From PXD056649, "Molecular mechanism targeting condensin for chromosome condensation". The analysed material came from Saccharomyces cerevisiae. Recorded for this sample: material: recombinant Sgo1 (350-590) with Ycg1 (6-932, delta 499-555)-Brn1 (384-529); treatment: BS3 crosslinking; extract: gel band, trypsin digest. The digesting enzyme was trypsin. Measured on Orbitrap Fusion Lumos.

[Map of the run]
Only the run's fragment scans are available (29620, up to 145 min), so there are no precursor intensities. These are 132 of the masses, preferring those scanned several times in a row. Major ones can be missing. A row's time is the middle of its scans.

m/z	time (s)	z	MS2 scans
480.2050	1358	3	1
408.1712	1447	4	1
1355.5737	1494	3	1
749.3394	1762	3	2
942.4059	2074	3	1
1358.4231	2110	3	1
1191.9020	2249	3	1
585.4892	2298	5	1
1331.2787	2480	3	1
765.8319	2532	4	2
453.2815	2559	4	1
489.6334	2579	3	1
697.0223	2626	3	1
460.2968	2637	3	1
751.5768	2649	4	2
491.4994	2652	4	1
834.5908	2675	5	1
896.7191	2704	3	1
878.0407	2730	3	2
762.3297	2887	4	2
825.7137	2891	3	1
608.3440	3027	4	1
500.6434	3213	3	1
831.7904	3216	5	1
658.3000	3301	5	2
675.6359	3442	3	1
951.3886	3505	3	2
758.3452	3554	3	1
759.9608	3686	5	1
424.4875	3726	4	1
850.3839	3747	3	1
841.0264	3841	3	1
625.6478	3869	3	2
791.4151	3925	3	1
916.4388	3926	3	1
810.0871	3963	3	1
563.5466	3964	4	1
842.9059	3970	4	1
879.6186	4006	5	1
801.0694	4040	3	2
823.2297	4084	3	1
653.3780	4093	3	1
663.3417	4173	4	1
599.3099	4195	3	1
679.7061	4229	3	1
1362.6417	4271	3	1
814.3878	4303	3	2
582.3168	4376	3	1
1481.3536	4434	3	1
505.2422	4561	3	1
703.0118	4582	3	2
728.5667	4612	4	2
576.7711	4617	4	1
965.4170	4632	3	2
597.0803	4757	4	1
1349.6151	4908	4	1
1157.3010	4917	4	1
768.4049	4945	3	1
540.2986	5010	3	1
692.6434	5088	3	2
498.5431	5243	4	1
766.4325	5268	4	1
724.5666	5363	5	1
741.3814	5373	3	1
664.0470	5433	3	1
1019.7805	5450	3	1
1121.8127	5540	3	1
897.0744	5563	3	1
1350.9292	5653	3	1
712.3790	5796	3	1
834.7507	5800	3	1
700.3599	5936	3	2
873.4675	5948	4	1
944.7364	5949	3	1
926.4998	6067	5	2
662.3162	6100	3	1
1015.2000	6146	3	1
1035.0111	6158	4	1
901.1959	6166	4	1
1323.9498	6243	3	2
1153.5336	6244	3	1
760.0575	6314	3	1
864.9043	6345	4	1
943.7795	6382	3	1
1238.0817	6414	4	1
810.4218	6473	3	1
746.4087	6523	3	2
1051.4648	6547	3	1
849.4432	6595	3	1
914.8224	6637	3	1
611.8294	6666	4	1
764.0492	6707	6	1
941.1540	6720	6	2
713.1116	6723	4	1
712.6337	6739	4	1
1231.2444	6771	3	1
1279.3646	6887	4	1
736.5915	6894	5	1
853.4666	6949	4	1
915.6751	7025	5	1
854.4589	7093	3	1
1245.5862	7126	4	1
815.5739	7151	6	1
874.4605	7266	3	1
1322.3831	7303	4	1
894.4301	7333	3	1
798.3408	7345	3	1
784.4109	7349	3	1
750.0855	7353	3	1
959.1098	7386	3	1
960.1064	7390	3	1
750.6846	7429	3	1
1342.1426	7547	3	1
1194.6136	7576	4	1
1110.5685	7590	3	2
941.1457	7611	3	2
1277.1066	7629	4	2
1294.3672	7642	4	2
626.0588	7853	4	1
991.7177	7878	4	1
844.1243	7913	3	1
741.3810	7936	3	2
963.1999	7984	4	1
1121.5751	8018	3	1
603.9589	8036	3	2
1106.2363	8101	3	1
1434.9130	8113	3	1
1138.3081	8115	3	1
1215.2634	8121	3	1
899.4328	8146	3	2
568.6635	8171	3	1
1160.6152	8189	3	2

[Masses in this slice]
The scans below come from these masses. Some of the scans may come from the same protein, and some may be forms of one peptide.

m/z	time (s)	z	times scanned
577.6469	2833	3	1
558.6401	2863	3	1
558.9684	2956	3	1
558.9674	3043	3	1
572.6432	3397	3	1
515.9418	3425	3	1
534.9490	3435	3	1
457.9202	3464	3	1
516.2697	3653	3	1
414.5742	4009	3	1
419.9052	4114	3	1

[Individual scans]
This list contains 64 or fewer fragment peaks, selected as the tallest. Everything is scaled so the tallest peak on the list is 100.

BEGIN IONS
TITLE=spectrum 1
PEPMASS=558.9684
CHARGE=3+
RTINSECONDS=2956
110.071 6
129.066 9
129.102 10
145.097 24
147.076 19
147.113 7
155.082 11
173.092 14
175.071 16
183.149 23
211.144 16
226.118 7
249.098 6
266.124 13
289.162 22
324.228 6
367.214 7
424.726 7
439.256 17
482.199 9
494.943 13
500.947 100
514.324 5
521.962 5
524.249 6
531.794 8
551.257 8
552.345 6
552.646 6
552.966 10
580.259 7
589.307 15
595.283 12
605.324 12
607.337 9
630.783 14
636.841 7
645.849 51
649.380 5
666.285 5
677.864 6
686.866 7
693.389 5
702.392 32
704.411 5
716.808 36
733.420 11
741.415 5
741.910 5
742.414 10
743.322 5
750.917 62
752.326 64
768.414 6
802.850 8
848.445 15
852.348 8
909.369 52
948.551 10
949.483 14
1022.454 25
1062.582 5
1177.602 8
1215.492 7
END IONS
Assignment: SSPLLDITN[Deamidated]KSENKK (prob. 99%)
Source protein: Shugoshin (SGO1, Q08490)
Annotation: 129.102 y1-H2O; 147.076 a2; 147.113 y1; 175.071 b2; 324.228 int(PLL); 367.214 y6++; 424.726 y7++; 439.256 int(PLLD); 500.947 y13+++; 531.794 y9++; 552.966 precursor-H2O+++; 589.307 y10++; 605.324 y5; 636.841 y11-H2O++; 645.849 y11++; 693.389 y12-H2O++; 702.392 y12++; 733.420 y6; 741.910 y13-H2O++; 750.917 y13++; 848.445 y7; 1062.582 y9; 1177.602 y10

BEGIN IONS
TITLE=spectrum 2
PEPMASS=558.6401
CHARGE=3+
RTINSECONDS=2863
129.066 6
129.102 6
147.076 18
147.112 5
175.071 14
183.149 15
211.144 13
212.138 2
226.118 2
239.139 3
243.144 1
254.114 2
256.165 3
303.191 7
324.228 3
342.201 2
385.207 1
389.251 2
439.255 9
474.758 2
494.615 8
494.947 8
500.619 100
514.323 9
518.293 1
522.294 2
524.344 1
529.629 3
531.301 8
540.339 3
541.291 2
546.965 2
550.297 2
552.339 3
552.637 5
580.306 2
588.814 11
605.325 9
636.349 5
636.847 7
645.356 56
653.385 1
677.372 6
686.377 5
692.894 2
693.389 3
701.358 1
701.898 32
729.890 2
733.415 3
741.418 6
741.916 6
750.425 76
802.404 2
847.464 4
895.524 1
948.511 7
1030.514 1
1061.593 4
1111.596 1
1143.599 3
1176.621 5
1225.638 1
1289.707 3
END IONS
Compared with scan 1, this peptide measures about 0.98 Da lighter. Recurring here: scan 1's b2, y1, y5 and y6. Shifted by that mass, divided by the ion's charge: scan 1's y7 to 847.464, y9 to 1061.593, y9++ to 531.301, y10 to 1176.621, y10++ to 588.814.
Assignment: SSPLLDITNKSENKK (prob. 99%)
Source protein: Shugoshin (SGO1, Q08490)
Annotation: 129.102 y1-H2O; 147.076 a2; 147.112 y1; 175.071 b2; 183.149 int(PL-CO); 211.144 int(PL); 243.144 int(NK); 254.114 b3-H2O; 324.228 int(PLL); 342.201 int(LLD); 385.207 b4; 389.251 y3; 439.255 int(PLLD); 474.758 y8++; 500.619 y13+++; 518.293 y4; 522.294 y9-H2O++; 529.629 y14+++; 531.301 y9++; 552.339 int(PLLDI); 552.637 precursor-H2O+++; 580.306 y10-NH3++; 588.814 y10++; 605.325 y5; 636.349 y11-H2O++; 636.847 y11-NH3++; 645.356 y11++; 653.385 int(PLLDIT); 692.894 y12-H2O++; 693.389 y12-NH3++; 701.898 y12++; 733.415 y6; 741.418 y13-H2O++; 741.916 y13-NH3++; 750.425 y13++; 847.464 y7; 948.511 y8; 1061.593 y9; 1176.621 y10; 1289.707 y11

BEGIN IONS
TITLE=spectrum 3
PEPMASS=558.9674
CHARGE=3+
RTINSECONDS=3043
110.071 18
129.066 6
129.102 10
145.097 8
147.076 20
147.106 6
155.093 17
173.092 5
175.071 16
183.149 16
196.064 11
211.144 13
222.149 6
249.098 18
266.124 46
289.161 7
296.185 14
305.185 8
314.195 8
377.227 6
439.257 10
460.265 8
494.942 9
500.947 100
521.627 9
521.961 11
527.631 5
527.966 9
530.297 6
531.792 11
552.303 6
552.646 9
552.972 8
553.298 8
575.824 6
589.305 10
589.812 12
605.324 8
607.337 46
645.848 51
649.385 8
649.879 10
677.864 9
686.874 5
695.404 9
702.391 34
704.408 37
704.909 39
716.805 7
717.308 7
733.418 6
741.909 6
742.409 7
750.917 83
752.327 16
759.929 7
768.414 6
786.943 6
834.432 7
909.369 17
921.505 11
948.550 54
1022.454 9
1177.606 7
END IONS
The same precursor as scan 1. The peaks in common include scan 1's y6, y9++, y10, y10++, y11++, y12++, y13++ and y13+++.
Assignment: SSPLLDITN[Deamidated]KSENKK (prob. 90%)
Source protein: Shugoshin (SGO1, Q08490)
Annotation: 129.102 y1-H2O; 147.076 a2; 175.071 b2; 439.257 int(PLLD); 500.947 y13+++; 531.792 y9++; 553.298 precursor-NH3+++; 589.305 y10++; 589.812 y10++ isotope; 605.324 y5; 645.848 y11++; 702.391 y12++; 733.418 y6; 741.909 y13-H2O++; 742.409 y13-NH3++; 750.917 y13++; 1177.606 y10

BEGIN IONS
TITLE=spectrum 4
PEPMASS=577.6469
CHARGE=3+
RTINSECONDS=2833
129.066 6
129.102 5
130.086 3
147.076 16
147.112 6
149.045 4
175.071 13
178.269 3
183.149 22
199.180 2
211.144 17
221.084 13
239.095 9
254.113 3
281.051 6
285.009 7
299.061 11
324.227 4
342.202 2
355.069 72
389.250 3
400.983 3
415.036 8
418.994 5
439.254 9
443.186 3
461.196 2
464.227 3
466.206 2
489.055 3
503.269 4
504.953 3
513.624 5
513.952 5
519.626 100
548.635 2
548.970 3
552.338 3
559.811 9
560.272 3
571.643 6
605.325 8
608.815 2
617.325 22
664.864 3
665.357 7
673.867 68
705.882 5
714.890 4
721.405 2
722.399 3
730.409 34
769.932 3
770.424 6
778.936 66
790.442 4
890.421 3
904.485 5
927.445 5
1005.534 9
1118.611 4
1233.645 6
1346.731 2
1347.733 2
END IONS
Relative to scan 2, this peptide measures about 57.02 Da heavier. Recurring here: that scan's b2, y1, y3 and y5. Shifted by that mass, divided by the ion's charge: that scan's y6 to 790.442, y7 to 904.485, y8 to 1005.534, y8++ to 503.269, y9 to 1118.611.
Assignment: SSPLLDITNK[Carbamidomethyl]SENKK (prob. 90%)
Source protein: Shugoshin (SGO1, Q08490)
Annotation: 129.102 y1-H2O; 130.086 y1-NH3; 147.076 a2; 147.112 y1; 175.071 b2; 183.149 int(PL-CO); 211.144 int(PL); 254.113 b3-H2O; 324.227 int(PLL); 342.202 int(LLD); 389.250 y3; 439.254 int(PLLD); 503.269 y8++; 519.626 y13+++; 548.635 y14+++; 548.970 y14+++ isotope; 552.338 int(PLLDI); 559.811 y9++; 571.643 precursor-H2O+++; 605.325 y5; 608.815 y10-NH3++; 617.325 y10++; 664.864 y11-H2O++; 665.357 y11-NH3++; 673.867 y11++; 721.405 y12-H2O++; 730.409 y12++; 769.932 y13-H2O++; 770.424 y13-NH3++; 778.936 y13++; 790.442 y6; 904.485 y7; 1005.534 y8; 1118.611 y9; 1233.645 y10; 1346.731 y11; 1347.733 y11 isotope

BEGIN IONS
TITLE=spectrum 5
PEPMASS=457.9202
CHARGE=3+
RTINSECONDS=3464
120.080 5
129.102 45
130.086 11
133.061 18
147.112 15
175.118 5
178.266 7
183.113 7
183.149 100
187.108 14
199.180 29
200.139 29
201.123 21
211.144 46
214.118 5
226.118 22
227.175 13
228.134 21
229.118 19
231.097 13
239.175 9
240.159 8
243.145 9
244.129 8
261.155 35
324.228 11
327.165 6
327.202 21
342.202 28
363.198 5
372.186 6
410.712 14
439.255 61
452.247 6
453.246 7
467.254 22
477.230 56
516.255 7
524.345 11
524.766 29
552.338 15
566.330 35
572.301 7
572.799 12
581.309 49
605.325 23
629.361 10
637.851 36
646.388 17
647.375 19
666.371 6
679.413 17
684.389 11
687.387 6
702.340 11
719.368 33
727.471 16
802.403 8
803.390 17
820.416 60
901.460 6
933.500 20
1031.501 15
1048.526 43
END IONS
Assignment: PLLDITNKSENK (prob. 99%)
Source protein: Shugoshin (SGO1, Q08490)
Annotation: 129.102 y1-H2O; 130.086 y1-NH3; 147.112 y1; 183.149 a2; 199.180 int(LL-CO); 201.123 int(LD-CO); 211.144 b2; 227.175 int(LL); 229.118 int(LD); 243.145 y2-H2O; 244.129 y2-NH3; 261.155 y2; 324.228 b3; 342.202 int(LLD); 372.186 y3-H2O; 410.712 y7++; 439.255 b4; 452.247 precursor-NH3+++; 467.254 y8++; 477.230 y4; 516.255 y9-NH3++; 524.345 a5; 524.766 y9++; 552.338 b5; 572.301 y10-H2O++; 572.799 y10-NH3++; 581.309 y10++; 605.325 y5; 637.851 y11++; 702.340 y6-NH3; 719.368 y6; 802.403 y7-H2O; 803.390 y7-NH3; 820.416 y7; 933.500 y8; 1031.501 y9-NH3; 1048.526 y9

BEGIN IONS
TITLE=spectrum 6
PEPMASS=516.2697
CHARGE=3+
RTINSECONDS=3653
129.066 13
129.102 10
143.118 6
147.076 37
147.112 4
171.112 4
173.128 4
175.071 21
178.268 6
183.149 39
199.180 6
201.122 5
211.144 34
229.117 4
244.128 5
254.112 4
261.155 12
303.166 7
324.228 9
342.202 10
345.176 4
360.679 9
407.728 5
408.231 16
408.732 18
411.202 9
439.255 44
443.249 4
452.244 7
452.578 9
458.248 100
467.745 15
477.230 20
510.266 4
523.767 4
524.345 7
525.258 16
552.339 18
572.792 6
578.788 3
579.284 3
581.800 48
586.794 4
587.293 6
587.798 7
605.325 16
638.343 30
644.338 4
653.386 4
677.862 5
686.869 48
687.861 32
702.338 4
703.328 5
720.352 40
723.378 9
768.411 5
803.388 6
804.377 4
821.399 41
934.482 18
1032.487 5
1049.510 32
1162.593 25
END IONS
Against scan 3, the neutral mass is about 128.09 Da lighter. The peaks in common include scan 3's b2. Shifted by that mass, divided by the ion's charge: scan 3's y5 to 477.230 (y4 here), y6 to 605.325 (y5 here), y9++ to 467.745 (y8++ here), y10 to 1049.510 (y9 here), y10++ to 525.258 (y9++ here).
Assignment: SSPLLDITN[Deamidated]KSENK (prob. 99%)
Source protein: Shugoshin (SGO1, Q08490)
Annotation: 129.102 y1-H2O; 147.076 a2; 147.112 y1; 175.071 b2; 183.149 int(PL-CO); 201.122 int(LD-CO); 211.144 int(PL); 229.117 int(LD); 244.128 a3; 254.112 b3-H2O; 261.155 y2; 303.166 y5++; 324.228 int(PLL); 342.202 int(LLD); 345.176 int(TN[Deamidated]K); 360.679 y6++; 411.202 y7++; 439.255 int(PLLD); 443.249 int(LDIT); 458.248 y12+++; 467.745 y8++; 477.230 y4; 510.266 precursor-H2O+++; 525.258 y9++; 552.339 int(PLLDI); 572.792 y10-H2O++; 581.800 y10++; 605.325 y5; 638.343 y11++; 653.386 int(PLLDIT); 677.862 y12-H2O++; 686.869 y12++; 702.338 y6-H2O; 703.328 y6-NH3; 720.352 y6; 803.388 y7-H2O; 804.377 y7-NH3; 821.399 y7; 934.482 y8; 1032.487 y9-NH3; 1049.510 y9; 1162.593 y10

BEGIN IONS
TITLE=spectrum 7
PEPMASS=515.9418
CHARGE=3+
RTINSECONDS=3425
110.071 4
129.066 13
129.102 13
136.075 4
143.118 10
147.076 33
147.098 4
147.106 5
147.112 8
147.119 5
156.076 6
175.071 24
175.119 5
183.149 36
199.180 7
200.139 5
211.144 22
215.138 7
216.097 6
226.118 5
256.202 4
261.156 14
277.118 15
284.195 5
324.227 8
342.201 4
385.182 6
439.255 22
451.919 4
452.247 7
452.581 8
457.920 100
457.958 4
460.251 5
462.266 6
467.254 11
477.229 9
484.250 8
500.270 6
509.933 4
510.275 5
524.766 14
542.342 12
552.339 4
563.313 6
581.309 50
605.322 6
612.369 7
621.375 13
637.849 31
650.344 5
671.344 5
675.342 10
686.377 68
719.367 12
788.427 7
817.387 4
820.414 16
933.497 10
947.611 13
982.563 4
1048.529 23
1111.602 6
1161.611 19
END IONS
Compared with scan 6, this peptide measures about 0.98 Da lighter. Shared peaks include that scan's b2, y1, y2, y4 and y5. Shifted by that mass, divided by the ion's charge: scan 6's y6 to 719.367, y7 to 820.414, y8 to 933.497, y8++ to 467.254, y9 to 1048.529.
Assignment: SSPLLDITNKSENK (prob. 99%)
Source protein: Shugoshin (SGO1, Q08490)
Annotation: 129.102 y1-H2O; 147.076 a2; 147.112 y1; 175.071 b2; 183.149 int(PL-CO); 211.144 int(PL); 215.138 int(IT); 216.097 int(TN); 261.156 y2; 324.227 int(PLL); 342.201 int(LLD); 439.255 int(PLLD); 457.920 y12+++; 467.254 y8++; 477.229 y4; 509.933 precursor-H2O+++; 524.766 y9++; 552.339 int(PLLDI); 581.309 y10++; 605.322 y5; 637.849 y11++; 686.377 y12++; 719.367 y6; 820.414 y7; 933.497 y8; 1048.529 y9; 1161.611 y10

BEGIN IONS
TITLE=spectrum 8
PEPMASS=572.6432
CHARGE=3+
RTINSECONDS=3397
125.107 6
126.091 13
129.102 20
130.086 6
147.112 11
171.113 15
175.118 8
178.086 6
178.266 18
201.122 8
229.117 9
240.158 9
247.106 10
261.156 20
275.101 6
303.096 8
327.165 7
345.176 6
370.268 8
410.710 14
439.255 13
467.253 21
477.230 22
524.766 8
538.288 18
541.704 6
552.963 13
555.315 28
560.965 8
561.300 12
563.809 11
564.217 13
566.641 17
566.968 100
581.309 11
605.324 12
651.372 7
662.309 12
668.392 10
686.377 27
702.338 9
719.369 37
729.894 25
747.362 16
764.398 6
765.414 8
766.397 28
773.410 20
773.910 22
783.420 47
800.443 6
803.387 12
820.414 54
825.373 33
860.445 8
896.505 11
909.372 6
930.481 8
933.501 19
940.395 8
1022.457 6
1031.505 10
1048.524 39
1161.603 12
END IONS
Compared with scan 7, this peptide measures about 170.10 Da heavier. The peaks in common include scan 7's y7, y8, y8++, y9, y9++, y10, y10++ and y12++. Moved by the same mass: scan 7's b2 to 345.176 (b3 here).
Assignment: [Acetyl]-KSSPLLDITNKSENK (prob. 90%)
Source protein: Shugoshin (SGO1, Q08490)
Annotation: 129.102 y1-H2O; 130.086 y1-NH3; 147.112 y1; 171.113 b1; 201.122 int(LD-CO); 229.117 int(LD); 261.156 y2; 327.165 b3-H2O; 345.176 b3; 410.710 y7++; 439.255 int(PLLD); 467.253 y8++; 477.230 y4; 524.766 y9++; 538.288 b5-NH3; 555.315 b5; 566.641 precursor-H2O+++; 566.968 precursor-NH3+++; 581.309 y10++; 605.324 y5; 651.372 b6-NH3; 668.392 b6; 686.377 y12++; 702.338 y6-NH3; 719.369 y6; 729.894 y13++; 764.398 y14-H2O++; 765.414 b7-H2O; 766.397 b7-NH3; 773.410 y14++; 773.910 y14++ isotope; 783.420 b7; 803.387 y7-NH3; 820.414 y7; 896.505 b8; 933.501 y8; 1031.505 y9-NH3; 1048.524 y9; 1161.603 y10

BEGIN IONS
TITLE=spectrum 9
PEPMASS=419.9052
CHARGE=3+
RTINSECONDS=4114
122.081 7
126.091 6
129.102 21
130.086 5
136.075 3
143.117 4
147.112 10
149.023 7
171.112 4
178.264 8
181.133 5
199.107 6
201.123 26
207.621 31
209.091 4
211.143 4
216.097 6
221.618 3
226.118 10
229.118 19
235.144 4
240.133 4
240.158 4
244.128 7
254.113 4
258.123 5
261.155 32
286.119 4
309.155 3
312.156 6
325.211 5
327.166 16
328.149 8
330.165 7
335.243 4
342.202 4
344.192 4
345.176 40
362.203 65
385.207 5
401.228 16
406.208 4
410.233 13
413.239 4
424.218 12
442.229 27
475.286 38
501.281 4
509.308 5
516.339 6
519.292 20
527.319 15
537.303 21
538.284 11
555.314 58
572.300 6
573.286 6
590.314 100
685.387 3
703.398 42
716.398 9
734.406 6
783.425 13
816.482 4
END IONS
Against scan 8, this peptide measures about 458.21 Da lighter. The peaks in common include scan 8's b1, b3, b5, b7, y1 and y2. Shifted by that mass: scan 8's y7 to 362.203 (y3 here), y8 to 475.286 (y4 here), y9 to 590.314 (y5 here), y10 to 703.398 (y6 here).
Assignment: [Acetyl]-KSSPLLDITNK (prob. 90%)
Source protein: Shugoshin (SGO1, Q08490)
Annotation: 129.102 y1-H2O; 130.086 y1-NH3; 143.117 a1; 147.112 y1; 171.112 b1; 201.123 int(LD-CO); 211.143 int(PL); 216.097 int(TN); 221.618 b4++; 229.118 int(LD); 240.133 b2-H2O; 244.128 y2-NH3; 261.155 y2; 312.156 int(DIT-H2O); 327.166 b3-H2O; 328.149 b3-NH3; 330.165 int(DIT); 342.202 int(LLD); 344.192 y3-H2O; 345.176 b3; 362.203 y3; 385.207 int(SSPL); 424.218 b4-H2O; 442.229 b4; 475.286 y4; 527.319 a5; 537.303 b5-H2O; 538.284 b5-NH3; 555.314 b5; 572.300 y5-H2O; 573.286 y5-NH3; 590.314 y5; 685.387 y6-H2O; 703.398 y6; 783.425 b7; 816.482 y7

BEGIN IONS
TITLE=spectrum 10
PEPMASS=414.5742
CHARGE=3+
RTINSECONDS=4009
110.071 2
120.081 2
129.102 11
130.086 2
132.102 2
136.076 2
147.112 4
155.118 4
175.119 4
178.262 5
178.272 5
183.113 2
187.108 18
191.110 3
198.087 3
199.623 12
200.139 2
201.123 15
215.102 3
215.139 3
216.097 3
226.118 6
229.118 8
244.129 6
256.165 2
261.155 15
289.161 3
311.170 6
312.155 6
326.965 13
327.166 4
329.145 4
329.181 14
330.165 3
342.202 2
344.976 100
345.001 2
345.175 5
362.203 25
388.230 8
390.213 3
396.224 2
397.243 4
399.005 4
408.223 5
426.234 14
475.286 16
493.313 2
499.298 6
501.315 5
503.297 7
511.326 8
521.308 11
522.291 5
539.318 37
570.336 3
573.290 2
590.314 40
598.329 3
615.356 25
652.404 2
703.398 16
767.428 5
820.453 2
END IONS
Relative to scan 9, this peptide measures about 15.99 Da lighter. Recurring here: scan 9's y1, y2, y3, y4, y5 and y6. Moved by the same mass: scan 9's b1 to 155.118, b3 to 329.181, b4 to 426.234, b5 to 539.318, b7 to 767.428.
Assignment: [Delta:H(2)C(2)]-KSSPLLDITNK (prob. 90%)
Source protein: Shugoshin (SGO1, Q08490)
Annotation: 129.102 y1-H2O; 130.086 y1-NH3; 147.112 y1; 155.118 b1; 198.087 int(TN-H2O); 201.123 int(LD-CO); 215.139 int(IT); 216.097 int(TN); 229.118 int(LD); 244.129 y2-NH3; 261.155 y2; 311.170 b3-H2O; 312.155 b3-NH3; 329.181 b3; 330.165 int(DIT); 342.202 int(LLD); 345.175 y3-NH3; 362.203 y3; 408.223 b4-H2O; 426.234 b4; 475.286 y4; 511.326 a5; 521.308 b5-H2O; 522.291 b5-NH3; 539.318 b5; 573.290 y5-NH3; 590.314 y5; 652.404 b6; 703.398 y6; 767.428 b7

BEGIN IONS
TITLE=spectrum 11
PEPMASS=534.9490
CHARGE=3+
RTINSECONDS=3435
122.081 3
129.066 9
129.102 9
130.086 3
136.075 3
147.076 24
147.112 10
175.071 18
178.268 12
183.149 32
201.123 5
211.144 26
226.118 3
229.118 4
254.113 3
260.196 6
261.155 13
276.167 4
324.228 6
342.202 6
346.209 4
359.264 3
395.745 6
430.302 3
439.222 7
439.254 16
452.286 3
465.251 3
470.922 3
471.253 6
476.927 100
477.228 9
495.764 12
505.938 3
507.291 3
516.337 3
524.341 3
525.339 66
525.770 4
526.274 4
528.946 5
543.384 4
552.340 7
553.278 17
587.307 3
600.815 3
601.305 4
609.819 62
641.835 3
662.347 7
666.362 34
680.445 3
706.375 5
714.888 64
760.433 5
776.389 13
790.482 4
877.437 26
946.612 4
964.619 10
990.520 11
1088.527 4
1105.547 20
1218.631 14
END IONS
Relative to scan 7, the neutral mass is about 57.02 Da heavier. Shared peaks include that scan's b2, y1, y2 and y4. Shifted by that mass, divided by the ion's charge: scan 7's y5 to 662.347, y6 to 776.389, y7 to 877.437, y8 to 990.520, y8++ to 495.764.
Assignment: SSPLLDITNK[Carbamidomethyl]SENK (prob. 90%)
Source protein: Shugoshin (SGO1, Q08490)
Annotation: 129.102 y1-H2O; 130.086 y1-NH3; 147.076 a2; 147.112 y1; 175.071 b2; 183.149 int(PL-CO); 201.123 int(LD-CO); 211.144 int(PL); 229.118 int(LD); 254.113 b3-H2O; 261.155 y2; 324.228 int(PLL); 342.202 int(LLD); 439.222 y7++; 439.254 int(PLLD); 476.927 y12+++; 477.228 y4; 495.764 y8++; 505.938 y13+++; 528.946 precursor-H2O+++; 552.340 int(PLLDI); 553.278 y9++; 600.815 y10-H2O++; 601.305 y10-NH3++; 609.819 y10++; 662.347 y5; 666.362 y11++; 706.375 y12-NH3++; 714.888 y12++; 776.389 y6; 877.437 y7; 990.520 y8; 1088.527 y9-NH3; 1105.547 y9; 1218.631 y10

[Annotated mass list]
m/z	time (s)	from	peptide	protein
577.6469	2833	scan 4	SSPLLDITNK[Carbamidomethyl]SENKK	SGO1
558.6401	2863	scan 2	SSPLLDITNKSENKK	SGO1
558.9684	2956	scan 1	SSPLLDITN[Deamidated]KSENKK	SGO1
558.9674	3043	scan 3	SSPLLDITN[Deamidated]KSENKK	SGO1
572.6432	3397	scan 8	[Acetyl]-KSSPLLDITNKSENK	SGO1
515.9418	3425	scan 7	SSPLLDITNKSENK	SGO1
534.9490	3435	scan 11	SSPLLDITNK[Carbamidomethyl]SENK	SGO1
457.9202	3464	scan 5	PLLDITNKSENK	SGO1
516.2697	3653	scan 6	SSPLLDITN[Deamidated]KSENK	SGO1
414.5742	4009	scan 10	[Delta:H(2)C(2)]-KSSPLLDITNK	SGO1
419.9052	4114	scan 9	[Acetyl]-KSSPLLDITNK	SGO1

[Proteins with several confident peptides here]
- Scans 1, 2, 3, 4, 5, 6, 7, 8, 9, 10 and 11: 5 peptides of Shugoshin (SGO1, Q08490). These scans cover residues 485-500 of its 590 residues.